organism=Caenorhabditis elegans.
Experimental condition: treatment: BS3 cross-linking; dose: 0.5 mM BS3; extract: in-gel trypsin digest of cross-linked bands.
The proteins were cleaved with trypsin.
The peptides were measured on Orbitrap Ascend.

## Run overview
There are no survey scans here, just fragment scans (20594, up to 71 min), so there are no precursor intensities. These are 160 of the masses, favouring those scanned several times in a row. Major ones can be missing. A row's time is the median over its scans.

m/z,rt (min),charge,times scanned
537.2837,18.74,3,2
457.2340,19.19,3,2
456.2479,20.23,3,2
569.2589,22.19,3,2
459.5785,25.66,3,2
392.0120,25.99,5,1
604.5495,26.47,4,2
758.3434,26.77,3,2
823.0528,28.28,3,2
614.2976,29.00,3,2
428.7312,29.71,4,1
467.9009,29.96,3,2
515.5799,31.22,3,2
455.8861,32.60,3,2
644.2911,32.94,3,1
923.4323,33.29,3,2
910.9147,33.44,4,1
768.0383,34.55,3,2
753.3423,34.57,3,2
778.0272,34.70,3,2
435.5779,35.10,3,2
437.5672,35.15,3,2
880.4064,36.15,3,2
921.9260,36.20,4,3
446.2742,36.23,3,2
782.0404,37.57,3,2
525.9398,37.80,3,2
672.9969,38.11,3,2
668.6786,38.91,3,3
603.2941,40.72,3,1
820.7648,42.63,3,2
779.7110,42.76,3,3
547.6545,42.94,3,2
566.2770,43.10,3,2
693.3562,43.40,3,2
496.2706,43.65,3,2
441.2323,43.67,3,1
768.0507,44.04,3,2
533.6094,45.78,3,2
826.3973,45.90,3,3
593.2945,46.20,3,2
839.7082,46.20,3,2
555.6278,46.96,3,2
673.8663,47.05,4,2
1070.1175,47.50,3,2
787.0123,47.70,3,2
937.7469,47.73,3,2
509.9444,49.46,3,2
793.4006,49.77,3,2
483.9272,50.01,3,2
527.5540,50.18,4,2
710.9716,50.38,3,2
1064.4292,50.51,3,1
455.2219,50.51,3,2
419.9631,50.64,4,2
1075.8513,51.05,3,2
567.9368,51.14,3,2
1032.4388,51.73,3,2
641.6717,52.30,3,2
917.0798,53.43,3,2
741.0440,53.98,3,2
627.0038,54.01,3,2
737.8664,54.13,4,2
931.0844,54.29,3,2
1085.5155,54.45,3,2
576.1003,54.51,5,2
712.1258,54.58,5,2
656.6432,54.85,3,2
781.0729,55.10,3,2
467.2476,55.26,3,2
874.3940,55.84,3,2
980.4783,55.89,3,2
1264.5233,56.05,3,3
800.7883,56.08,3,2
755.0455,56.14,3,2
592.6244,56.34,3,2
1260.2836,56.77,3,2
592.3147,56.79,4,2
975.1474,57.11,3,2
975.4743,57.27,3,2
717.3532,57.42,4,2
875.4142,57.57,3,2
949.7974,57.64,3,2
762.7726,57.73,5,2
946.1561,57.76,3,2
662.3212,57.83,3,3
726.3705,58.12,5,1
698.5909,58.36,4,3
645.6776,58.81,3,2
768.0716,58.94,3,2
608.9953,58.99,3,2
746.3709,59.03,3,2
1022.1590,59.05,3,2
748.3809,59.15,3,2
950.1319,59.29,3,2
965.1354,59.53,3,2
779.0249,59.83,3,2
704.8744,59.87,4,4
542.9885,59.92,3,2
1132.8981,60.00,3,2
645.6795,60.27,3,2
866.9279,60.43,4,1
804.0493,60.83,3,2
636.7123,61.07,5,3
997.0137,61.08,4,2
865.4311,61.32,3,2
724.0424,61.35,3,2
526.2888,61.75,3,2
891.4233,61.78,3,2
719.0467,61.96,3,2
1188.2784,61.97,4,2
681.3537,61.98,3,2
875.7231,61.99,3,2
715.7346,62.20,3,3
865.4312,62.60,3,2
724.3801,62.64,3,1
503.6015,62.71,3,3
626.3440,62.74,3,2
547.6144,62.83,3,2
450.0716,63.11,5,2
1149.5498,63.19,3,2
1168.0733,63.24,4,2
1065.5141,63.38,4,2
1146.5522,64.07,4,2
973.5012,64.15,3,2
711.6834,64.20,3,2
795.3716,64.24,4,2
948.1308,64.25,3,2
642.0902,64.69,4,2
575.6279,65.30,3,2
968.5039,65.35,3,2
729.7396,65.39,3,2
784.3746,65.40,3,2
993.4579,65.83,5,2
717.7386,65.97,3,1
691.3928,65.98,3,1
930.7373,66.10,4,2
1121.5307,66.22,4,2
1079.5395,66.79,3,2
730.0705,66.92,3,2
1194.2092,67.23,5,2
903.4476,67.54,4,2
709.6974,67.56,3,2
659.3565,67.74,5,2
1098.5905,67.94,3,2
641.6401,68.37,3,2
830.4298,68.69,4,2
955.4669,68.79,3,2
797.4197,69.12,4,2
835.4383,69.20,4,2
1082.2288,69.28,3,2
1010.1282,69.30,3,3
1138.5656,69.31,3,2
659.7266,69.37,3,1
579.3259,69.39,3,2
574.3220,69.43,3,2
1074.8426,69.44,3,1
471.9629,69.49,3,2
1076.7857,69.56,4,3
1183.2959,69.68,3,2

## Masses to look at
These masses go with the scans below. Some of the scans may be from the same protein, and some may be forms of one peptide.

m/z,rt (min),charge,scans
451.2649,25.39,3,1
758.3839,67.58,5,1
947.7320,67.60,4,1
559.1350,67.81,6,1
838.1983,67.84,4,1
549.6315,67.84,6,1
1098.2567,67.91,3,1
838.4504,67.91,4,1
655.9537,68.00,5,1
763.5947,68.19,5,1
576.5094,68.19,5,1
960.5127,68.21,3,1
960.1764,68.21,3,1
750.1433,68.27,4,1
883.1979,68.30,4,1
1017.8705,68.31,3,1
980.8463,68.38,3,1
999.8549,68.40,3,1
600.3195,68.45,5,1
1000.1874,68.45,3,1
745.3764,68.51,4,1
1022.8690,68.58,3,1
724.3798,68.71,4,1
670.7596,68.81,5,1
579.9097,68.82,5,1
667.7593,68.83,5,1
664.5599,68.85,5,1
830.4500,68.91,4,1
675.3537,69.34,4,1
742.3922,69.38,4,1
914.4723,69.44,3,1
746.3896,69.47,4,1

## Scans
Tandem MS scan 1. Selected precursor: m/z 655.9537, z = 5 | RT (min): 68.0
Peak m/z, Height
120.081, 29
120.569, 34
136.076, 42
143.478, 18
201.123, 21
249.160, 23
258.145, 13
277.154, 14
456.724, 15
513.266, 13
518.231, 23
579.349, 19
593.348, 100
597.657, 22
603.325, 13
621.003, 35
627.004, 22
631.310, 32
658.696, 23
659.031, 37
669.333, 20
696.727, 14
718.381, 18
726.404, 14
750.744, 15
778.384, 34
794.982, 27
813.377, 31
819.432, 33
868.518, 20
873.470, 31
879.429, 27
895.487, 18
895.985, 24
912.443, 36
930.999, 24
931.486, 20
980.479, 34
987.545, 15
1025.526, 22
Ranking:
1) DRPSVEEVIYLLAATELVHVDSDKN(-17.03)KVPR: 30%
Source protein: Condensin complex subunit 1 (dpy-28, Q9U2M1), if the peptide is right
Ion assignments:
136.08 → immonium Y
456.72 → b8++
513.27 → b9++
597.66 → y16+++
659.03 → y18+++
696.73 → y19+++
813.38 → b7
895.99 → y16++
912.44 → b8
931.49 → y17++
1025.53 → b9

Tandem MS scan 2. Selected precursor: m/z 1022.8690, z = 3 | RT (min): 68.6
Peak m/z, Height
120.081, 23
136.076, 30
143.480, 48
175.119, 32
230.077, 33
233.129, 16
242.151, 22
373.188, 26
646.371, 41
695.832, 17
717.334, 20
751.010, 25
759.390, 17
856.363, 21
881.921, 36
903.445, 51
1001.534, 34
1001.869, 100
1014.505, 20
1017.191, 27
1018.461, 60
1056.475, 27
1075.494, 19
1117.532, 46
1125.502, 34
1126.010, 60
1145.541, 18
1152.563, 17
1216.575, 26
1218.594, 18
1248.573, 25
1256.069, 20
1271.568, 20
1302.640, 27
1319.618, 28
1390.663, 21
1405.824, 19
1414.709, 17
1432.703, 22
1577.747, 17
Ranking:
1) RRPIEANVINKLWM(+15.99)IALDM(+15.99)SHGINSR: 35%
Source protein: Condensin complex subunit 1 (dpy-28, Q9U2M1), if the peptide is right
Ion assignments:
175.12 → y1
646.37 → b11++
1017.19 → precursor-NH3+++
1145.54 → y10
1216.58 → y11

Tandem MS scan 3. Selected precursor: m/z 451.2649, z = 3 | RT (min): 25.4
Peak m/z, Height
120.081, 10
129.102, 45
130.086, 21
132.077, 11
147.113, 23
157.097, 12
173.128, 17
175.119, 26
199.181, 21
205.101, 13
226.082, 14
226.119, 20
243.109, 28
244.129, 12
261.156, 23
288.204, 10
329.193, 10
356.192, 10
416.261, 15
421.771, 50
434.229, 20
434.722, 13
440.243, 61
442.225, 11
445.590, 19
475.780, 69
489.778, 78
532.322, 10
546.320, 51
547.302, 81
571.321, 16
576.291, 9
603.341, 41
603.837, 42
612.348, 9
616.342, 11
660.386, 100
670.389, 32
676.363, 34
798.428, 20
Ranking:
1) (+42.01)-RRPIEANVINK: 25%
Source protein: Condensin complex subunit 1 (dpy-28, Q9U2M1), if the peptide is right
Ion assignments:
129.10 → y1-H2O
130.09 → y1-NH3
147.11 → y1
244.13 → y2-NH3
261.16 → y2
440.24 → b7++
445.59 → precursor-NH3+++
489.78 → b8++
546.32 → b9++
603.34 → b10++

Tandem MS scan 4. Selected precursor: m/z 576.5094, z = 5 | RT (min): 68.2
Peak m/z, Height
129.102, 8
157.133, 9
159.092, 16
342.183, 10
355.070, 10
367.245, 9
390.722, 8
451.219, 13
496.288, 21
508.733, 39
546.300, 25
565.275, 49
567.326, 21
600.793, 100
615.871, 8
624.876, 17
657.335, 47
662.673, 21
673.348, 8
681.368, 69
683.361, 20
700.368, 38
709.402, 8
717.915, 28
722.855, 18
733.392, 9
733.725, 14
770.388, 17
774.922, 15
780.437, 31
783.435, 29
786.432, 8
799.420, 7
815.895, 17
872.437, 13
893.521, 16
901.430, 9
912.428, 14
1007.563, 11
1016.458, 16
Ranking:
1) RPIEANVINKLWMIALDMSHGINSR: 99%
Source protein: Condensin complex subunit 1 (dpy-28, Q9U2M1)
Ion assignments:
159.09 → immonium W
342.18 → y6++
367.25 → b3
390.72 → b7++
451.22 → y8++
496.29 → b4
508.73 → y9++
546.30 → y5
565.28 → y10++
567.33 → b5
600.79 → y11++
615.87 → b11-H2O++
624.88 → b11++
657.34 → y12++
662.67 → y17+++
681.37 → b6
683.36 → y6
700.37 → y18+++
709.40 → b12-NH3++
717.92 → b12++
722.86 → y13++
733.39 → y19+++
733.73 → y19+++ M+1
770.39 → y7
774.92 → b13-NH3++
780.44 → b7
783.44 → b13++
815.90 → y14++
872.44 → y15++
893.52 → b8
901.43 → y8
1007.56 → b9
1016.46 → y9

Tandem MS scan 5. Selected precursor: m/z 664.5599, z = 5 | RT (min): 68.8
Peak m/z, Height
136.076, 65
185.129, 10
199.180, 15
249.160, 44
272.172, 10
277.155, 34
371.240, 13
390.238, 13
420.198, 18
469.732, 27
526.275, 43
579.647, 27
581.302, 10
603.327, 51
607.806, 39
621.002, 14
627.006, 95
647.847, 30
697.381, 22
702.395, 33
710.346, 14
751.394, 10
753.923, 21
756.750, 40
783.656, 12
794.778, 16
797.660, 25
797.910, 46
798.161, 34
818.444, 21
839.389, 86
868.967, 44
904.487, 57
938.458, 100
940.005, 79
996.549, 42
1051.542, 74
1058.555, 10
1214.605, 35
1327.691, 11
Ranking: not identified

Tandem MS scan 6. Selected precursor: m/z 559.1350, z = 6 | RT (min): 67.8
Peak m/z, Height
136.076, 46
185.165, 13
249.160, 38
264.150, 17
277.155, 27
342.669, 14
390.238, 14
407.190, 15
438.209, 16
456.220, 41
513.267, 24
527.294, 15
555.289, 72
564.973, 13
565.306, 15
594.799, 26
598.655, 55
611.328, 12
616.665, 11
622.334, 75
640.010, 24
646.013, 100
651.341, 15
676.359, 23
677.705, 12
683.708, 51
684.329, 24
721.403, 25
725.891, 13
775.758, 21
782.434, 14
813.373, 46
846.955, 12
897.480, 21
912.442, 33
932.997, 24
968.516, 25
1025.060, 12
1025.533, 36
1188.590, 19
Ranking:
1) DRPSVEEVIYLLAATELVHVDSDKNK(+57.02)VPR: 20%
2) DRPSVEEVIYLLAATELVHVDSDK(+57.02)NKVPR: 20%
3) DRPSVEEVIYLLAATELVH(+57.02)VDSDKNKVPR: 20%
4) DRPSVEEVIYLLAATELVHVD(+57.02)SDKNKVPR: 10%
The peaks do not settle the modification site.
Source protein: Condensin complex subunit 1 (dpy-28, Q9U2M1), if the peptide is right
Ion assignments for the first candidate:
136.08 → immonium Y
249.16 → internal IY-CO
277.16 → internal IY
342.67 → b6++
390.24 → internal IYL
407.19 → b7++
438.21 → b4-H2O
456.22 → b4
513.27 → b9++
527.29 → a5
555.29 → b5
564.97 → y14+++
565.31 → y14+++ M+1
594.80 → b10++
598.66 → y15+++
622.33 → y16+++
646.01 → y17+++
651.34 → b11++
676.36 → y11++
683.71 → y18+++
684.33 → b6
721.40 → y19+++
725.89 → y12++
775.76 → y20+++
782.43 → y13++
813.37 → b7
846.96 → y14++
897.48 → y15++
912.44 → b8
933.00 → y16++
968.52 → y17++
1025.06 → y18++
1025.53 → b9
1188.59 → b10

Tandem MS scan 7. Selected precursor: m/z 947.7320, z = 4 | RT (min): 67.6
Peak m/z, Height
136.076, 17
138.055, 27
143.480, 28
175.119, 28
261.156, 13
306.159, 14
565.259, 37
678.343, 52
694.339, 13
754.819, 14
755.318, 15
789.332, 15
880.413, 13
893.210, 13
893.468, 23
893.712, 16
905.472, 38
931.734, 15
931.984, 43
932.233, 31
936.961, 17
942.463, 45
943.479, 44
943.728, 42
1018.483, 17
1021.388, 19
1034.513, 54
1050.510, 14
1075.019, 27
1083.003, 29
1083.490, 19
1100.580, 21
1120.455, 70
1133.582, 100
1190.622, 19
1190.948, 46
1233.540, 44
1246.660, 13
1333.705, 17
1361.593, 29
Ranking:
1) AM(+15.99)N(+0.98)GVTEKDRPSVEEVIYLLAATELVHVDSDKNK: 50%
Source protein: Condensin complex subunit 1 (dpy-28, Q9U2M1), if the peptide is right
Ion assignments:
136.08 → immonium Y
261.16 → y2
880.41 → b16++
893.21 → y32++++
893.47 → y32++++ M+1
893.71 → y32++++ M+2
931.73 → precursor-CH4SO++++
931.98 → precursor-CH4SO++++ M+1
932.23 → precursor-CH4SO++++ M+2
936.96 → b17++
942.46 → y8
943.48 → precursor-NH3++++
943.73 → precursor-NH3++++ M+1
1018.48 → b18++
1075.02 → b19++
1190.62 → y32+++
1190.95 → y32+++ M+1

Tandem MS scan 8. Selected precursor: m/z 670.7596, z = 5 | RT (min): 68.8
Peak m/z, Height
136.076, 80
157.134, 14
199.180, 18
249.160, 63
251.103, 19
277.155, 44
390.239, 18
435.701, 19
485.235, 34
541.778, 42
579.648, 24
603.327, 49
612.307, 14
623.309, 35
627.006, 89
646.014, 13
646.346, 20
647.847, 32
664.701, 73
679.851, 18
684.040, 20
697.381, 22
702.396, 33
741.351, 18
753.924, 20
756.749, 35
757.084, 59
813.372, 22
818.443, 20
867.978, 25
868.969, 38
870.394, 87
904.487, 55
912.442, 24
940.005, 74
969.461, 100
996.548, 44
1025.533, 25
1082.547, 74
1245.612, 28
Ranking:
1) D(+57.02)RPSVEEVIYLLAATELVHVDSDKNKVPR: 50%
2) DRPSVE(+57.02)EVIYLLAATELVHVDSDKNKVPR: 5%
The peaks do not settle the modification site.
Source protein: Condensin complex subunit 1 (dpy-28, Q9U2M1), if the peptide is right
Ion assignments for the first candidate:
136.08 → immonium Y
249.16 → internal IY-CO
277.16 → internal IY
390.24 → internal IYL
435.70 → b7++
485.24 → b8++
541.78 → b9++
579.65 → y15+++
603.33 → y16+++
612.31 → b5
623.31 → b10++
627.01 → y17+++
647.85 → y11++
664.70 → y18+++
679.85 → b11++
697.38 → y12++
702.40 → y19+++
741.35 → b6
753.92 → y13++
756.75 → y20+++
757.08 → y20+++ M+1
818.44 → y14++
868.97 → y15++
870.39 → b7
904.49 → y16++
940.01 → y17++
969.46 → b8
996.55 → y18++
1082.55 → b9
1245.61 → b10

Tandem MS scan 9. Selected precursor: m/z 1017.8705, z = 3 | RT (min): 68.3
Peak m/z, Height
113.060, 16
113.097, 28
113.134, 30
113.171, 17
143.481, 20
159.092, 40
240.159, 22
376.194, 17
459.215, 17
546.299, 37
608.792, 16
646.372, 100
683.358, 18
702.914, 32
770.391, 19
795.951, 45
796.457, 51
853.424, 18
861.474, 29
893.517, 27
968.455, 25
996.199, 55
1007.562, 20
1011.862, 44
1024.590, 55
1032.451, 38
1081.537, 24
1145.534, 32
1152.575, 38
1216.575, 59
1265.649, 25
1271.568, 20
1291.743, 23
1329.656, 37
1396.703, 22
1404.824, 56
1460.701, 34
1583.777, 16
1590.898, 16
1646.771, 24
Ranking:
1) RRPIEANVINKLWMIALDM(+15.99)SHGINSR picked at isotope +1: 90%
Source protein: Condensin complex subunit 1 (dpy-28, Q9U2M1)
Ion assignments:
159.09 → immonium W
376.19 → y3
459.22 → y8++
546.30 → y5
608.79 → y11++
646.37 → b11++
683.36 → y6
702.91 → b12++
770.39 → y7
795.95 → b13++
796.46 → b13++ M+1
853.42 → y8-CH4SO
861.47 → b14++
968.46 → y9-CH4SO
1011.86 → precursor-NH3+++
1032.45 → y9
1081.54 → y10-CH4SO
1145.53 → y10
1152.58 → y11-CH4SO
1216.58 → y11
1265.65 → y12-CH4SO
1291.74 → b11
1329.66 → y12
1396.70 → y13-CH4SO
1404.82 → b12
1460.70 → y13
1590.90 → b13
1646.77 → y14

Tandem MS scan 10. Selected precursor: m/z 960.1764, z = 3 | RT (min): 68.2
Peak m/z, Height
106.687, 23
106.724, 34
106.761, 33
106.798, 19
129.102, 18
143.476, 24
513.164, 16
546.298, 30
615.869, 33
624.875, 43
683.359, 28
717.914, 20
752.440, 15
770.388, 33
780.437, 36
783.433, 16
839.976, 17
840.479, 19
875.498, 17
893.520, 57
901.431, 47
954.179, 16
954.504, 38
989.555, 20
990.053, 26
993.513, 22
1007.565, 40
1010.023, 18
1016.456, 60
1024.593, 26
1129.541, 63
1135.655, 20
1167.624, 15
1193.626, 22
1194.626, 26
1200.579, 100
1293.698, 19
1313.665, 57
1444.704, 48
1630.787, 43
Same neutral mass as scan 4, at another charge and at about the same time. The peaks in common include scan 4's b11++, b12++, b13++, y5, y6, y7, y8 and y9.
Ranking:
1) RPIEANVINKLWMIALDMSHGINSR: 99%
Source protein: Condensin complex subunit 1 (dpy-28, Q9U2M1)
Ion assignments:
546.30 → y5
615.87 → b11-H2O++
624.88 → b11++
683.36 → y6
717.91 → b12++
752.44 → a7
770.39 → y7
780.44 → b7
783.43 → b13++
839.98 → b14++
840.48 → b14++ M+1
875.50 → b15++
893.52 → b8
901.43 → y8
954.18 → precursor-H2O+++
954.50 → precursor-NH3+++
989.56 → b17++
990.05 → b17++ M+1
993.51 → y17++
1007.57 → b9
1016.46 → y9
1129.54 → y10
1135.66 → b10
1200.58 → y11
1313.67 → y12
1444.70 → y13
1630.79 → y14

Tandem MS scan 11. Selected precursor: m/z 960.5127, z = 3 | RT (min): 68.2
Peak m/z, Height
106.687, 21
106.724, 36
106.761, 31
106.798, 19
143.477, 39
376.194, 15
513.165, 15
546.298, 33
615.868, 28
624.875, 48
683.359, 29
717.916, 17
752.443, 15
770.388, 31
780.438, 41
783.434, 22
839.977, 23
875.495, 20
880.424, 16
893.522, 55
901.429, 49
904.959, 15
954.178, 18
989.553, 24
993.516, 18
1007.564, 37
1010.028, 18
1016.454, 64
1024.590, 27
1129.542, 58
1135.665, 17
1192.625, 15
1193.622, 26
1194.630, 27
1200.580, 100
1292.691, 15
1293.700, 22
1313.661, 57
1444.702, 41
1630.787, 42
Ranking:
1) RPIEANVINKLWMIALDMSHGINSR picked at isotope +1: 99%
Source protein: Condensin complex subunit 1 (dpy-28, Q9U2M1)
Ion assignments:
376.19 → y3
546.30 → y5
615.87 → b11-H2O++
624.88 → b11++
683.36 → y6
717.92 → b12++
752.44 → a7
770.39 → y7
780.44 → b7
783.43 → b13++
839.98 → b14++
875.50 → b15++
893.52 → b8
901.43 → y8
954.18 → precursor-H2O+++
989.55 → b17++
993.52 → y17++
1007.56 → b9
1016.45 → y9
1129.54 → y10
1135.67 → b10
1200.58 → y11
1313.66 → y12
1444.70 → y13
1630.79 → y14

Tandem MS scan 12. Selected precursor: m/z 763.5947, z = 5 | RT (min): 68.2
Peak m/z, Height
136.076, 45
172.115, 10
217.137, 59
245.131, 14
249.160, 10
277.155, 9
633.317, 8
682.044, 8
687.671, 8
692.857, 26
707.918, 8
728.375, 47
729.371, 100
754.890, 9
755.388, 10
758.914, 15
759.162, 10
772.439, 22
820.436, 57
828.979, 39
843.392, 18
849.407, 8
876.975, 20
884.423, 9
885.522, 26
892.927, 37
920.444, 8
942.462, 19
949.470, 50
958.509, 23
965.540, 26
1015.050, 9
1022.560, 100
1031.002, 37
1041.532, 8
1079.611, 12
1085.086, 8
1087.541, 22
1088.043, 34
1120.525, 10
Ranking:
1) AMNGVTEK(+43.01)DRPSVEEVIYLLAATELVHVDSDKNK: 35%
Source protein: Condensin complex subunit 1 (dpy-28, Q9U2M1), if the peptide is right
Ion assignments:
136.08 → immonium Y
692.86 → y12++
728.38 → y13++
754.89 → y14-H2O++
755.39 → y14-H2O++ M+1
820.44 → y15++
876.98 → y16++
884.42 → b16-H2O++
942.46 → y8
958.51 → y17++
1015.05 → y18++
1041.53 → y9
1088.04 → b19++

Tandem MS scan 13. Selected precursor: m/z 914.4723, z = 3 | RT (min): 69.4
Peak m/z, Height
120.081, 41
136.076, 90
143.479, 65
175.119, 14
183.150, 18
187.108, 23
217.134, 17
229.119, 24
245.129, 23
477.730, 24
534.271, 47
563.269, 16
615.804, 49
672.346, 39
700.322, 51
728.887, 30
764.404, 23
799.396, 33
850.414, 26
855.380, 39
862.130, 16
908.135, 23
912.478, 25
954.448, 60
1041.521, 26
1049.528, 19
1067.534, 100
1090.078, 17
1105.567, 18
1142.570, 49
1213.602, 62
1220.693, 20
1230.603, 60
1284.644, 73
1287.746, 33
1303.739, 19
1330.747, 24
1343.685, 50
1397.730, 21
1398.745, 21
Ranking:
1) (+43.01)-DRPSVEEVIYLLAATELVHVDSDK: 30%
Source protein: Condensin complex subunit 1 (dpy-28, Q9U2M1), if the peptide is right
Ion assignments:
136.08 → immonium Y
563.27 → y5
700.32 → y6
799.40 → y7
912.48 → y8
1041.52 → y9
1090.08 → b19++
1142.57 → y10
1213.60 → y11
1284.64 → y12
1397.73 → y13
1398.75 → y13 M+1

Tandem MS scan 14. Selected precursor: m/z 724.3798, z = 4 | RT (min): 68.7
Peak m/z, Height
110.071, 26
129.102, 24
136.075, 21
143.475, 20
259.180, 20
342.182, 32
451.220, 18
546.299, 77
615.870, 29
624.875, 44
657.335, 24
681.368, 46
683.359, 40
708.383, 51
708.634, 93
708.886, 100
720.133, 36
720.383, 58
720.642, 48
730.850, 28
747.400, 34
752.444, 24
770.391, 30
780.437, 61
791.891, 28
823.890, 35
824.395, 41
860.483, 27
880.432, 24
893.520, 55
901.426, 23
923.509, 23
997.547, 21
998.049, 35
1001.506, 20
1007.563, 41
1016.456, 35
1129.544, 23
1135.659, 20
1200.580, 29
Compared with scan 4, the neutral mass is about 15.98 Da heavier. Shared peaks include that scan's y5, y6, y6++, y7, y8, y8++, y9 and y12++. Shifted by that mass, divided by the ion's charge: that scan's y13++ to 730.85, y14++ to 823.89, y15++ to 880.43.
Ranking:
1) RPIEANVINKLWM(+15.99)IALDMSHGINSR: 90%
Source protein: Condensin complex subunit 1 (dpy-28, Q9U2M1)
Ion assignments:
110.07 → immonium H
342.18 → y6++
451.22 → y8++
546.30 → y5
615.87 → b11-H2O++
624.88 → b11++
657.34 → y12++
681.37 → b6
683.36 → y6
708.38 → precursor-CH4SO++++
708.63 → precursor-CH4SO++++ M+1
708.89 → precursor-CH4SO++++ M+2
720.13 → precursor-NH3++++
720.38 → precursor-NH3++++ M+1
730.85 → y13++
752.44 → a7
770.39 → y7
780.44 → b7
791.89 → y14-CH4SO++
823.89 → y14++
824.40 → y14++ M+1
880.43 → y15++
893.52 → b8
901.43 → y8
997.55 → b17++
998.05 → b17++ M+1
1001.51 → y17++
1007.56 → b9
1016.46 → y9
1129.54 → y10
1135.66 → b10
1200.58 → y11

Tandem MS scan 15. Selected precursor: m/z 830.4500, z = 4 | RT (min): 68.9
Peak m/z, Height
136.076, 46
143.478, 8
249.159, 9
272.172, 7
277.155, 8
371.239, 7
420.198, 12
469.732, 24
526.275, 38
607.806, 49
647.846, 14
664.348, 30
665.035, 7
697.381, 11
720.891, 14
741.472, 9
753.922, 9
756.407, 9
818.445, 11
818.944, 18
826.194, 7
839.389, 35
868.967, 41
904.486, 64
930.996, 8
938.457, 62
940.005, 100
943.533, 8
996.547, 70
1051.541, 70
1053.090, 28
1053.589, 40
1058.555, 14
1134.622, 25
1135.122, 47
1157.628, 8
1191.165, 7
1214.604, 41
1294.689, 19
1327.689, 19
Ranking: no peptide assigned

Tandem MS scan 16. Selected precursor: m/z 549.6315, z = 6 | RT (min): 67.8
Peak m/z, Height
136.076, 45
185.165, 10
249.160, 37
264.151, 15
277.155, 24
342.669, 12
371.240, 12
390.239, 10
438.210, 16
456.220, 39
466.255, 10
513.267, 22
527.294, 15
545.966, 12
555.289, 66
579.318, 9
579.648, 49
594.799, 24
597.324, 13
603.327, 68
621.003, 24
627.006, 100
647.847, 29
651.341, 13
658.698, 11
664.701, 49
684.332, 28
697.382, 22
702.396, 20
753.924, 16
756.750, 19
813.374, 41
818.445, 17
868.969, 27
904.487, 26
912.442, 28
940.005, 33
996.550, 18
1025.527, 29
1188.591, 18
Ranking:
1) DRPSVEEVIYLLAATELVHVDSDKNKVPR: 99%
Source protein: Condensin complex subunit 1 (dpy-28, Q9U2M1)
Ion assignments:
136.08 → immonium Y
249.16 → internal IY-CO
277.16 → internal IY
342.67 → b6++
371.24 → y3
390.24 → internal IYL
438.21 → b4-H2O
456.22 → b4
513.27 → b9++
527.29 → a5
545.97 → y14+++
555.29 → b5
579.32 → y10++
579.65 → y15+++
594.80 → b10++
603.33 → y16+++
627.01 → y17+++
647.85 → y11++
651.34 → b11++
664.70 → y18+++
684.33 → b6
697.38 → y12++
702.40 → y19+++
753.92 → y13++
756.75 → y20+++
813.37 → b7
818.45 → y14++
868.97 → y15++
904.49 → y16++
912.44 → b8
940.01 → y17++
996.55 → y18++
1025.53 → b9
1188.59 → b10

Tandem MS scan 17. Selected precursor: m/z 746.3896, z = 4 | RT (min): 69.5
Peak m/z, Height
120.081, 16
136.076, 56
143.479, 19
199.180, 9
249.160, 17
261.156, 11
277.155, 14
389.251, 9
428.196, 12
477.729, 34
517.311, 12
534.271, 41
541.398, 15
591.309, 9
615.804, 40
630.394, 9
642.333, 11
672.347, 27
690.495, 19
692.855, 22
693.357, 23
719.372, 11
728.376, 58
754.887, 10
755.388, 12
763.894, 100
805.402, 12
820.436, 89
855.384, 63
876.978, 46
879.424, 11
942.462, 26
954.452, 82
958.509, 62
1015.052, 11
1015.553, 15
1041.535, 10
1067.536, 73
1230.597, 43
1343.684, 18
Ranking: not identified

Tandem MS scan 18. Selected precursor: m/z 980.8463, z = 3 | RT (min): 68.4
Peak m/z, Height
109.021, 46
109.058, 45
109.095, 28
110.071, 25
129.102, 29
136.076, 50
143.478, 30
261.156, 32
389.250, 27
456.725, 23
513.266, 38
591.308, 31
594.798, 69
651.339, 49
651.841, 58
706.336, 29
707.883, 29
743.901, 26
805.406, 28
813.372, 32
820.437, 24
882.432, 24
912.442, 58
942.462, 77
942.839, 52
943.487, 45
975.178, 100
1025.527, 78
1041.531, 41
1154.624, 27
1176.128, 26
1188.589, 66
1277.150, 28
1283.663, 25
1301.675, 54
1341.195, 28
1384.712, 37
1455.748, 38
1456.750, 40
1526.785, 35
Relative to scan 16, this peptide measures about 352.23 Da lighter. The peaks in common include scan 16's b7, b8, b9, b9++, b10, b10++ and b11++. Moved by the same mass, divided by the ion's charge: scan 16's y18++ to 820.44 (y15++ here).
Ranking:
1) DRPSVEEVIYLLAATELVHVDSDKNK: 99%
Source protein: Condensin complex subunit 1 (dpy-28, Q9U2M1)
Ion assignments:
110.07 → immonium H
129.10 → y1-H2O
136.08 → immonium Y
261.16 → y2
389.25 → y3
456.73 → b8++
513.27 → b9++
591.31 → y5
594.80 → b10++
651.34 → b11++
651.84 → b11++ M+1
706.34 → y6
707.88 → b12++
805.41 → y7
813.37 → b7
820.44 → y15++
912.44 → b8
942.46 → y8
975.18 → precursor-NH3+++
1025.53 → b9
1041.53 → y9
1154.62 → y10
1188.59 → b10
1283.66 → y11
1301.68 → b11
1384.71 → y12
1455.75 → y13
1456.75 → y13 M+1
1526.79 → y14

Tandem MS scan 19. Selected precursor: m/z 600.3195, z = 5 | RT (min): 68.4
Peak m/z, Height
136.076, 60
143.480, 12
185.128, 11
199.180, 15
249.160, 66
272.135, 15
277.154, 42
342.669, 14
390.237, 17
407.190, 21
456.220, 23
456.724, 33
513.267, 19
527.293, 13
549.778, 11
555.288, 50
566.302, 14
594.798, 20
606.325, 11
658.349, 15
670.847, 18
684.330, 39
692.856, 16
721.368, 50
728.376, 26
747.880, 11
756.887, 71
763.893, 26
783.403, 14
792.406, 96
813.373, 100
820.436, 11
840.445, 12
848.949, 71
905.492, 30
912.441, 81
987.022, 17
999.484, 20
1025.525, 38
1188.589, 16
Ranking:
1) DRPSVEEVIYLLAATELVHVDSDK(+57.02)NK: 10%
2) DRPSVEEVIYLLAATELVH(+57.02)VDSDKNK: 10%
3) DRPSVEEVIYLLAATELVHVDSD(+57.02)KNK: 5%
4) DRPSVEEVIYLLAATELVHVD(+57.02)SDKNK: 5%
The peaks do not settle the modification site.
Source protein: Condensin complex subunit 1 (dpy-28, Q9U2M1), if the peptide is right
Ion assignments for the first candidate:
136.08 → immonium Y
185.13 → internal LA
249.16 → internal IY-CO
272.14 → b2
277.15 → internal IY
342.67 → b6++
390.24 → internal IYL
407.19 → b7++
456.22 → b4
456.72 → b8++
513.27 → b9++
527.29 → a5
549.78 → y9++
555.29 → b5
566.30 → y15+++
594.80 → b10++
606.33 → y10++
658.35 → y17+++
670.85 → y11++
684.33 → b6
721.37 → y12++
747.88 → y13-H2O++
756.89 → y13++
783.40 → y14-H2O++
792.41 → y14++
813.37 → b7
820.44 → b15-H2O++
848.95 → y15++
905.49 → y16++
912.44 → b8
987.02 → y17++
999.48 → y8
1025.53 → b9
1188.59 → b10

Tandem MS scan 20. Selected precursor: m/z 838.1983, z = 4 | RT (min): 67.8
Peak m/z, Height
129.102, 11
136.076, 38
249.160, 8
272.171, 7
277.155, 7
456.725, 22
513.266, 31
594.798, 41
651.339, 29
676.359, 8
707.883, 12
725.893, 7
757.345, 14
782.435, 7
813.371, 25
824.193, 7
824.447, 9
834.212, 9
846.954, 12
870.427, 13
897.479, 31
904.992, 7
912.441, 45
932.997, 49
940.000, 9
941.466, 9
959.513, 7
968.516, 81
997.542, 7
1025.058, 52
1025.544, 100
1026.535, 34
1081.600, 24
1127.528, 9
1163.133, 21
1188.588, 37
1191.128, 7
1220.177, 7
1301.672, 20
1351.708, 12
Ranking:
1) DRPSVEEVIYLLAATELVHVDSDKNK(+57.02)VPR: 20%
2) DRPSVEEVIYLLAATELVHVDSDK(+57.02)NKVPR: 20%
3) DRPSVEEVIYLLAATELVH(+57.02)VDSDKNKVPR: 20%
4) DRPSVEEVIYLLAATELVHVD(+57.02)SDKNKVPR: 10%
The peaks do not settle the modification site.
Source protein: Condensin complex subunit 1 (dpy-28, Q9U2M1), if the peptide is right
Ion assignments for the first candidate:
136.08 → immonium Y
249.16 → internal IY-CO
272.17 → y2
277.16 → internal IY
456.73 → b8++
513.27 → b9++
594.80 → b10++
651.34 → b11++
676.36 → y11++
707.88 → b12++
725.89 → y12++
782.44 → y13++
813.37 → b7
846.95 → y14++
897.48 → y15++
912.44 → b8
933.00 → y16++
959.51 → y17-H2O++
968.52 → y17++
1025.06 → y18++
1081.60 → y19++
1163.13 → y20++
1188.59 → b10
1301.67 → b11
1351.71 → y11

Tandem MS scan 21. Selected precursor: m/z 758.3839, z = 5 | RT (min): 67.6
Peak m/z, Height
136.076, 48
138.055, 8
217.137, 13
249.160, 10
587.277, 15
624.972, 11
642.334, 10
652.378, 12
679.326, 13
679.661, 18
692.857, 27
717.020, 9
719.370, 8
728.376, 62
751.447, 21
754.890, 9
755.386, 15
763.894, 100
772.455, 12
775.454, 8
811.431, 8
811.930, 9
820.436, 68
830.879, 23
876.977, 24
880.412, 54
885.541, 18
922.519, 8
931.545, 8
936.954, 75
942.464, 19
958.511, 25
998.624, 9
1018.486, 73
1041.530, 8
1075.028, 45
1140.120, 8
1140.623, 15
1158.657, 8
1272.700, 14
Against scan 18, the neutral mass is about 847.37 Da heavier. Recurring here: that scan's y8, y9 and y15++. Shifted by that mass, divided by the ion's charge: that scan's b8++ to 880.41 (b16++ here), b9++ to 936.95 (b17++ here), b10++ to 1018.49 (b18++ here), b11++ to 1075.03 (b19++ here).
Ranking:
1) AM(+15.99)N(+0.98)GVTEKDRPSVEEVIYLLAATELVHVDSDKNK: 70%
Source protein: Condensin complex subunit 1 (dpy-28, Q9U2M1), if the peptide is right
Ion assignments:
136.08 → immonium Y
587.28 → b16+++
624.97 → b17+++
642.33 → y11++
679.33 → b18+++
679.66 → b18+++ M+1
692.86 → y12++
717.02 → b19+++
719.37 → y13-H2O++
728.38 → y13++
754.89 → y14-H2O++
755.39 → y14-NH3++
763.89 → y14++
811.43 → y15-H2O++
811.93 → y15-NH3++
820.44 → y15++
830.88 → b15++
876.98 → y16++
880.41 → b16++
936.95 → b17++
942.46 → y8
958.51 → y17++
1018.49 → b18++
1041.53 → y9
1075.03 → b19++

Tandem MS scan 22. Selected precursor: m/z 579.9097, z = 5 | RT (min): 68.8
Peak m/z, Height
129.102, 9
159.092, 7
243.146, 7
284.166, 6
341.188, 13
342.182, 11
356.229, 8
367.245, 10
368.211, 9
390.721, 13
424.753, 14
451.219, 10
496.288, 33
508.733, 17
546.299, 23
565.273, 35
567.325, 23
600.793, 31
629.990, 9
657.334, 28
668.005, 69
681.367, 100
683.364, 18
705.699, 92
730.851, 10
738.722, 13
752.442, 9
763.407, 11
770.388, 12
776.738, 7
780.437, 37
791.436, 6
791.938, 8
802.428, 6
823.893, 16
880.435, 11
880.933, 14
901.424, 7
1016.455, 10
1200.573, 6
Ranking:
1) RPIEANVINKLWM(+15.99)IALDMSHGINSR picked at isotope +1: 95%
Source protein: Condensin complex subunit 1 (dpy-28, Q9U2M1)
Ion assignments:
159.09 → immonium W
243.15 → internal NK
284.17 → b5++
341.19 → b6++
342.18 → y6++
356.23 → internal INK
367.25 → b3
390.72 → b7++
451.22 → y8++
496.29 → b4
508.73 → y9++
546.30 → y5
565.27 → y10++
567.33 → b5
600.79 → y11++
629.99 → y16+++
657.33 → y12++
668.01 → y17+++
681.37 → b6
683.36 → y6
705.70 → y18+++
730.85 → y13++
738.72 → y19+++
752.44 → a7
763.41 → b7-NH3
770.39 → y7
776.74 → y20+++
780.44 → b7
791.44 → b13++
791.94 → b13++ M+1
823.89 → y14++
880.44 → y15++
880.93 → y15++ M+1
901.42 → y8
1016.46 → y9
1200.57 → y11

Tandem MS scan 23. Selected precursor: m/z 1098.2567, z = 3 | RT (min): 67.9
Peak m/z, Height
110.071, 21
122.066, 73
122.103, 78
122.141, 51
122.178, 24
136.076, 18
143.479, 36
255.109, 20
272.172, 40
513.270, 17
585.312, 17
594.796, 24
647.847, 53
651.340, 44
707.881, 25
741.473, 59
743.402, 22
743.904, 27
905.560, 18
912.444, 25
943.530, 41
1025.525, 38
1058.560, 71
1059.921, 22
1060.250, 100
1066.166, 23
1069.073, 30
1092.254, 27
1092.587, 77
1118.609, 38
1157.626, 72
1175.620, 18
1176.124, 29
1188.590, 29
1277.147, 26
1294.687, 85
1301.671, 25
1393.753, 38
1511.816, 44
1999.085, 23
Same neutral mass as scan 16, in a different charge state and at about the same time. Recurring here: that scan's b8, b9, b9++, b10, b10++, b11++ and y11++.
Ranking:
1) DRPSVEEVIYLLAATELVHVDSDKNKVPR: 90%
Source protein: Condensin complex subunit 1 (dpy-28, Q9U2M1)
Ion assignments:
110.07 → immonium H
136.08 → immonium Y
255.11 → b2-NH3
272.17 → y2
513.27 → b9++
594.80 → b10++
647.85 → y11++
651.34 → b11++
707.88 → b12++
741.47 → y6
743.40 → b13++
743.90 → b13++ M+1
912.44 → b8
943.53 → y8
1025.53 → b9
1058.56 → y9
1059.92 → y28+++
1092.25 → precursor-H2O+++
1092.59 → precursor-NH3+++
1157.63 → y10
1175.62 → b21++
1176.12 → b21++ M+1
1188.59 → b10
1294.69 → y11
1301.67 → b11
1393.75 → y12
1999.09 → b18

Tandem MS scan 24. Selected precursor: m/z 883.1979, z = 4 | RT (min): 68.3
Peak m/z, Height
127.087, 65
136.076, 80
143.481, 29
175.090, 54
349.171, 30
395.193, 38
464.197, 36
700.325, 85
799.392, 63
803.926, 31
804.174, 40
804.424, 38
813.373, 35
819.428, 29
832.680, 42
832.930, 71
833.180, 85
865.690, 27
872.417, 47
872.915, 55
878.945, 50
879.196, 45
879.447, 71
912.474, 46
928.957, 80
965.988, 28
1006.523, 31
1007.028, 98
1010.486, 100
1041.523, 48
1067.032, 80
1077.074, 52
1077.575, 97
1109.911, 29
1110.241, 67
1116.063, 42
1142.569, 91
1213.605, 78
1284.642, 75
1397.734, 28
Ranking:
1) AMN(+0.98)GVTEKDRPSVEEVIYLLAATELVHVDSDK: 40%
Source protein: Condensin complex subunit 1 (dpy-28, Q9U2M1), if the peptide is right
Ion assignments:
136.08 → immonium Y
175.09 → y3++
349.17 → y3
464.20 → y4
700.33 → y6
799.39 → y7
803.93 → y29++++
804.17 → y29++++ M+1
804.42 → y29++++ M+2
832.68 → y30++++
832.93 → y30++++ M+1
833.18 → y30++++ M+2
872.42 → b16++
872.92 → b16++ M+1
878.95 → precursor-NH3++++
879.20 → precursor-NH3++++ M+1
879.45 → precursor-NH3++++ M+2
912.47 → y8
928.96 → b17++
1010.49 → b18++
1041.52 → y9
1067.03 → b19++
1109.91 → y30+++
1110.24 → y30+++ M+1
1142.57 → y10
1213.61 → y11
1284.64 → y12
1397.73 → y13

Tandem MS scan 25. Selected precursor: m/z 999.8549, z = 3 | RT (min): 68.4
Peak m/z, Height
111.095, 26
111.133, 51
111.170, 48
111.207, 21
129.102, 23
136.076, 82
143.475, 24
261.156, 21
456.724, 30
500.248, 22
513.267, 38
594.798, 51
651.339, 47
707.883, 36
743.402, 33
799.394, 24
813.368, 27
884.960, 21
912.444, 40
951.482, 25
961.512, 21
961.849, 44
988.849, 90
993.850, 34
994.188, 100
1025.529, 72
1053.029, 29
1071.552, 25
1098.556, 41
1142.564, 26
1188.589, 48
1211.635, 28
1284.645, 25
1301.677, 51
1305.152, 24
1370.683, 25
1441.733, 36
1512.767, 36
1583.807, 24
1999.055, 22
Ranking:
1) DRPSVEEVIYLLAATELVH(+57.02)VDSDKNK: 30%
2) DRPSVEEVIYLLAATELVHVDSDK(+57.02)NK: 20%
3) DRPSVEEVIYLLAATELVHVDSD(+57.02)KNK: 15%
4) DRPSVEEVIYLLAATELVHVD(+57.02)SDKNK: 10%
The peaks do not settle the modification site.
Source protein: Condensin complex subunit 1 (dpy-28, Q9U2M1), if the peptide is right
Ion assignments for the first candidate:
129.10 → y1-H2O
136.08 → immonium Y
261.16 → y2
456.72 → b8++
500.25 → y8++
513.27 → b9++
594.80 → b10++
651.34 → b11++
707.88 → b12++
743.40 → b13++
813.37 → b7
884.96 → b16-H2O++
912.44 → b8
961.51 → y25+++
961.85 → y25+++ M+1
993.85 → precursor-H2O+++
994.19 → precursor-NH3+++
1025.53 → b9
1098.56 → y9
1188.59 → b10
1211.64 → y10
1284.65 → b11-NH3
1301.68 → b11
1305.15 → b23++
1441.73 → y12
1512.77 → y13
1583.81 → y14
1999.06 → b18

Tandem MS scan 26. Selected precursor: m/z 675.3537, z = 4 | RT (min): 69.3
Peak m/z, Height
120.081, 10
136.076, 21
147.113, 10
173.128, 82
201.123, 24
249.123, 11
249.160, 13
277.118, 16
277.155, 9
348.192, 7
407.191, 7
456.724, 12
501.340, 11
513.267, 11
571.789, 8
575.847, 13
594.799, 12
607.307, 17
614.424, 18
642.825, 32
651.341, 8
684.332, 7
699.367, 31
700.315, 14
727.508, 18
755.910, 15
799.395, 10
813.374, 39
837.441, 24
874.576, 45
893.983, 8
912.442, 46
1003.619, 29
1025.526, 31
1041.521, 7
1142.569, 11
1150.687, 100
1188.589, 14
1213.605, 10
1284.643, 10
Relative to scan 18, the neutral mass is about 242.13 Da lighter. Shared peaks include scan 18's b7, b8, b8++, b9, b9++, b10, b10++ and b11++. Shifted by that mass: that scan's y3 to 147.11 (y1 here), y9 to 799.40 (y7 here), y11 to 1041.52 (y9 here), y12 to 1142.57 (y10 here), y13 to 1213.61 (y11 here).
Ranking:
1) DRPSVEEVIYLLAATELVHVDSDK: 99%
Source protein: Condensin complex subunit 1 (dpy-28, Q9U2M1)
Ion assignments:
136.08 → immonium Y
147.11 → y1
249.16 → internal IY-CO
277.16 → internal IY
407.19 → b7++
456.72 → b8++
513.27 → b9++
571.79 → y10++
594.80 → b10++
607.31 → y11++
642.83 → y12++
651.34 → b11++
684.33 → b6
699.37 → y13++
755.91 → y14++
799.40 → y7
813.37 → b7
837.44 → y15++
893.98 → y16++
912.44 → b8
1025.53 → b9
1041.52 → y9
1142.57 → y10
1188.59 → b10
1213.61 → y11
1284.64 → y12

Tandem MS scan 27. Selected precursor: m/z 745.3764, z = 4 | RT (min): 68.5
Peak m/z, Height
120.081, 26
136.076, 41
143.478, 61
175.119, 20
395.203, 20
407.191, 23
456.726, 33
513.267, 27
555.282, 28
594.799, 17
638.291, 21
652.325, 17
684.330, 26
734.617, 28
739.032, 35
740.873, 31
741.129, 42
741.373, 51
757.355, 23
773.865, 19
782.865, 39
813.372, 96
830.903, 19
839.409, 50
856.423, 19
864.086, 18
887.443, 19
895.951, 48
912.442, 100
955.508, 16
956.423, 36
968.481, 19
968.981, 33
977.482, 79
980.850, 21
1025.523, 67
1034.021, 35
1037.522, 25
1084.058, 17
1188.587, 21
Ranking:
1) DRPSVEEVIYLLAATELVHVDSDKNK with a potassium ion in place of a proton (+37.956 Da); the site is not settled: 40%
Source protein: Condensin complex subunit 1 (dpy-28, Q9U2M1), if the peptide is right
Ion assignments:
136.08 → immonium Y
407.19 → b7++
456.73 → b8++
513.27 → b9++
555.28 → b5
594.80 → b10++
684.33 → b6
740.87 → precursor-H2O++++
741.13 → precursor-NH3++++
741.37 → precursor-NH3++++ M+1
773.87 → y14-H2O++
782.87 → y14++
813.37 → b7
830.90 → y15-NH3++
839.41 → y15++
864.09 → b23+++
887.44 → y16-NH3++
895.95 → y16++
912.44 → b8
968.48 → y17-H2O++
968.98 → y17-NH3++
977.48 → y17++
1025.52 → b9
1034.02 → y18++
1188.59 → b10

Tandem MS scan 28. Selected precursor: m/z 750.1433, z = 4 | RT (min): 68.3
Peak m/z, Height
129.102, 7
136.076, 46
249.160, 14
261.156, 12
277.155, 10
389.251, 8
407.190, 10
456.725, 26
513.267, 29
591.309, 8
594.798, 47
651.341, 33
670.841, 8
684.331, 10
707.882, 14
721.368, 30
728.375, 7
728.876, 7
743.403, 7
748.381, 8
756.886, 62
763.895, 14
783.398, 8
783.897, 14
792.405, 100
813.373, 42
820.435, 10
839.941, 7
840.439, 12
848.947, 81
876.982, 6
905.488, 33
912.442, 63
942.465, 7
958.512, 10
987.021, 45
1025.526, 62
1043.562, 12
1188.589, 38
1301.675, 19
Against scan 18, this peptide measures about 57.03 Da heavier. Shared peaks include scan 18's b10++, b11, b11++, b12++, y2, y3, y5 and y8. Moved by the same mass, divided by the ion's charge: that scan's y15++ to 848.95.
Ranking:
1) DRPSVEEVIYLLAATE(+57.02)LVHVDSDKNK: 50%
2) DRPSVEEVIYLLAATELVH(+57.02)VDSDKNK: 10%
The peaks do not settle the modification site.
Source protein: Condensin complex subunit 1 (dpy-28, Q9U2M1), if the peptide is right
Ion assignments for the first candidate:
129.10 → y1-H2O
136.08 → immonium Y
249.16 → internal IY-CO
261.16 → y2
277.16 → internal IY
389.25 → y3
407.19 → b7++
456.73 → b8++
513.27 → b9++
591.31 → y5
594.80 → b10++
651.34 → b11++
670.84 → y11++
684.33 → b6
707.88 → b12++
721.37 → y12++
743.40 → b13++
756.89 → y13++
783.40 → y14-H2O++
783.90 → y14-NH3++
792.41 → y14++
813.37 → b7
820.44 → b15-H2O++
839.94 → y15-H2O++
840.44 → y15-NH3++
848.95 → y15++
905.49 → y16++
912.44 → b8
942.47 → y8
987.02 → y17++
1025.53 → b9
1043.56 → y18++
1188.59 → b10
1301.68 → b11

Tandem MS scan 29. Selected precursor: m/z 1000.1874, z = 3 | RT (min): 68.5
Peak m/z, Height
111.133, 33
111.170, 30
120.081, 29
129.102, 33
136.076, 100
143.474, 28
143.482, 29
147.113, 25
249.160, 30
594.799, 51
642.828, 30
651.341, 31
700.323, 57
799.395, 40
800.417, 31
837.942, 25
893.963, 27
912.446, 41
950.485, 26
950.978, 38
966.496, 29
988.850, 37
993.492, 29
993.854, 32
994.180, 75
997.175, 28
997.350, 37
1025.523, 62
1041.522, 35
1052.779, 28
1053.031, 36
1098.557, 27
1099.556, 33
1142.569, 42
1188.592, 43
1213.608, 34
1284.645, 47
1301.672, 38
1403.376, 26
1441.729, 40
Ranking:
1) DRPSVEEVIYLLAATELVHVDSDK(+58.01)NK: 35%
Source protein: Condensin complex subunit 1 (dpy-28, Q9U2M1), if the peptide is right
Ion assignments:
129.10 → y1-H2O
136.08 → immonium Y
147.11 → y1
594.80 → b10++
642.83 → b11-NH3++
651.34 → b11++
893.96 → b16++
912.45 → b8
994.18 → precursor-H2O+++
1025.52 → b9
1099.56 → y9
1188.59 → b10
1213.61 → y21-H2O++
1284.65 → b11-NH3
1301.67 → b11

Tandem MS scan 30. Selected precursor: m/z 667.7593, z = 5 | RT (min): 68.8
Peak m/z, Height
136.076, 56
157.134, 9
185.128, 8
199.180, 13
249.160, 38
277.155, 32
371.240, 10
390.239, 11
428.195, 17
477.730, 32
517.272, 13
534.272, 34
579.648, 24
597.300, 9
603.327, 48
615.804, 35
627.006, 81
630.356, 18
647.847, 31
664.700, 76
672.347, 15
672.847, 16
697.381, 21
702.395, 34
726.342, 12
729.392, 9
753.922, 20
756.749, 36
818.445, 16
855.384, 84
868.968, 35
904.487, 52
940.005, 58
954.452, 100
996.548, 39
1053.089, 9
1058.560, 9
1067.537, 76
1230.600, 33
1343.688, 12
Ranking: none found

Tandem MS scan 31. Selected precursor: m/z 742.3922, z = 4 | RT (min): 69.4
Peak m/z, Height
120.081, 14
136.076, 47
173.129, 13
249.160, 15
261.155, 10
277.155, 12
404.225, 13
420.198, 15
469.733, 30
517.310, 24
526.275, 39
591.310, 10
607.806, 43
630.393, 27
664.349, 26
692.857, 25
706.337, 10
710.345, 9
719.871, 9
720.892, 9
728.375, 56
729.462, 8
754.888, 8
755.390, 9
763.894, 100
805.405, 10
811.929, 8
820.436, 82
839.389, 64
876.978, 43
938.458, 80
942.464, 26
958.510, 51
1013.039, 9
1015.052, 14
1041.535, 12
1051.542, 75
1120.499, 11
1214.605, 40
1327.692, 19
Ranking: unassigned

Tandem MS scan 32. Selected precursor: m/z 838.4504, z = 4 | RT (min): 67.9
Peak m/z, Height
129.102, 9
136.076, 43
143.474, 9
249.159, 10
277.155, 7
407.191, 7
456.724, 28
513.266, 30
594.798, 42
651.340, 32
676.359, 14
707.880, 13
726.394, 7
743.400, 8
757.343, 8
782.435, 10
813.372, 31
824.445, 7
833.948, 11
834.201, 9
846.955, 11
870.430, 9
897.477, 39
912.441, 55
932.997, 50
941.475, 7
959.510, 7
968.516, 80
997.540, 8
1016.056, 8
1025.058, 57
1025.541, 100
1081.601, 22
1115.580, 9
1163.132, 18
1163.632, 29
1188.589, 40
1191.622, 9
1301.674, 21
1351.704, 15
Ranking:
1) DRPSVEEVIYLLAATELVHVDSDKNK(+58.01)VPR: 20%
2) DRPSVEEVIYLLAATELVHVDSDK(+58.01)NKVPR: 15%
The peaks do not settle the modification site.
Source protein: Condensin complex subunit 1 (dpy-28, Q9U2M1), if the peptide is right
Ion assignments for the first candidate:
136.08 → immonium Y
249.16 → internal IY-CO
277.16 → internal IY
407.19 → b7++
456.72 → b8++
513.27 → b9++
594.80 → b10++
651.34 → b11++
707.88 → b12++
743.40 → b13++
813.37 → b7
833.95 → precursor-H2O++++
834.20 → precursor-H2O++++ M+1
897.48 → y7-NH3
912.44 → b8
1163.63 → y20++
1188.59 → b10
1301.67 → b11

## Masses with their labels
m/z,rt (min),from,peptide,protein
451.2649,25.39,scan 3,(+42.01)-RRPIEANVINK (only a guess),"dpy-28, if the peptide is right"
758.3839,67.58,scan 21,AM(+15.99)N(+0.98)GVTEKDRPSVEEVIYLLAATELVHVDSDKNK (uncertain),"dpy-28, if the peptide is right"
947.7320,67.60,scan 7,AM(+15.99)N(+0.98)GVTEKDRPSVEEVIYLLAATELVHVDSDKNK (only a guess),"dpy-28, if the peptide is right"
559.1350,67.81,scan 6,DRPSVEEVIYLLAATELVHVDSDKNK(+57.02)VPR (only a guess),"dpy-28, if the peptide is right"
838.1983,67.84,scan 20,DRPSVEEVIYLLAATELVHVDSDKNK(+57.02)VPR (only a guess),"dpy-28, if the peptide is right"
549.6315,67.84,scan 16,DRPSVEEVIYLLAATELVHVDSDKNKVPR,dpy-28
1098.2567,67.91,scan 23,DRPSVEEVIYLLAATELVHVDSDKNKVPR,dpy-28
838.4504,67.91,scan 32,DRPSVEEVIYLLAATELVHVDSDKNK(+58.01)VPR (only a guess),"dpy-28, if the peptide is right"
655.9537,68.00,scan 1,DRPSVEEVIYLLAATELVHVDSDKN(-17.03)KVPR (only a guess),"dpy-28, if the peptide is right"
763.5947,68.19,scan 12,AMNGVTEK(+43.01)DRPSVEEVIYLLAATELVHVDSDKNK (only a guess),"dpy-28, if the peptide is right"
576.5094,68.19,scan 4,RPIEANVINKLWMIALDMSHGINSR,dpy-28
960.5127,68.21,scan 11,RPIEANVINKLWMIALDMSHGINSR picked at isotope +1,dpy-28
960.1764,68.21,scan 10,RPIEANVINKLWMIALDMSHGINSR,dpy-28
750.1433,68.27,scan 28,DRPSVEEVIYLLAATE(+57.02)LVHVDSDKNK (uncertain),"dpy-28, if the peptide is right"
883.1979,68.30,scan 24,AMN(+0.98)GVTEKDRPSVEEVIYLLAATELVHVDSDK (only a guess),"dpy-28, if the peptide is right"
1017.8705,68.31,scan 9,RRPIEANVINKLWMIALDM(+15.99)SHGINSR picked at isotope +1,dpy-28
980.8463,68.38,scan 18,DRPSVEEVIYLLAATELVHVDSDKNK,dpy-28
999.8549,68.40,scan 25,DRPSVEEVIYLLAATELVH(+57.02)VDSDKNK (only a guess),"dpy-28, if the peptide is right"
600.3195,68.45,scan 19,DRPSVEEVIYLLAATELVHVDSDK(+57.02)NK (only a guess),"dpy-28, if the peptide is right"
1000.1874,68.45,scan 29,DRPSVEEVIYLLAATELVHVDSDK(+58.01)NK (only a guess),"dpy-28, if the peptide is right"
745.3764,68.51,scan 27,DRPSVEEVIYLLAATELVHVDSDKNK + a potassium ion in place of a proton (+37.956 Da) (site open) (only a guess),"dpy-28, if the peptide is right"
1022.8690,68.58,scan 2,RRPIEANVINKLWM(+15.99)IALDM(+15.99)SHGINSR (only a guess),"dpy-28, if the peptide is right"
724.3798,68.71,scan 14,RPIEANVINKLWM(+15.99)IALDMSHGINSR,dpy-28
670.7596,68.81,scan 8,D(+57.02)RPSVEEVIYLLAATELVHVDSDKNKVPR (uncertain),"dpy-28, if the peptide is right"
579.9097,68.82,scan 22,RPIEANVINKLWM(+15.99)IALDMSHGINSR picked at isotope +1,dpy-28
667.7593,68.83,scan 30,not assigned,-
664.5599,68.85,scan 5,not assigned,-
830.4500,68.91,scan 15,not assigned,-
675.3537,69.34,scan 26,DRPSVEEVIYLLAATELVHVDSDK,dpy-28
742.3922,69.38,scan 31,not assigned,-
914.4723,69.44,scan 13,(+43.01)-DRPSVEEVIYLLAATELVHVDSDK (only a guess),"dpy-28, if the peptide is right"
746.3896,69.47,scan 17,not assigned,-

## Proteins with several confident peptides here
- Scans 4, 9, 10, 11, 14, 16, 18, 22, 23 and 26: 5 peptides of Condensin complex subunit 1 (dpy-28, Q9U2M1). These scans cover residues 796-824 and 826-851 of its 1499 residues. Scans 1, 2, 3, 6, 7, 8, 12, 13, 19, 20, 21, 24, 25, 27, 28, 29 and 32 may belong here too.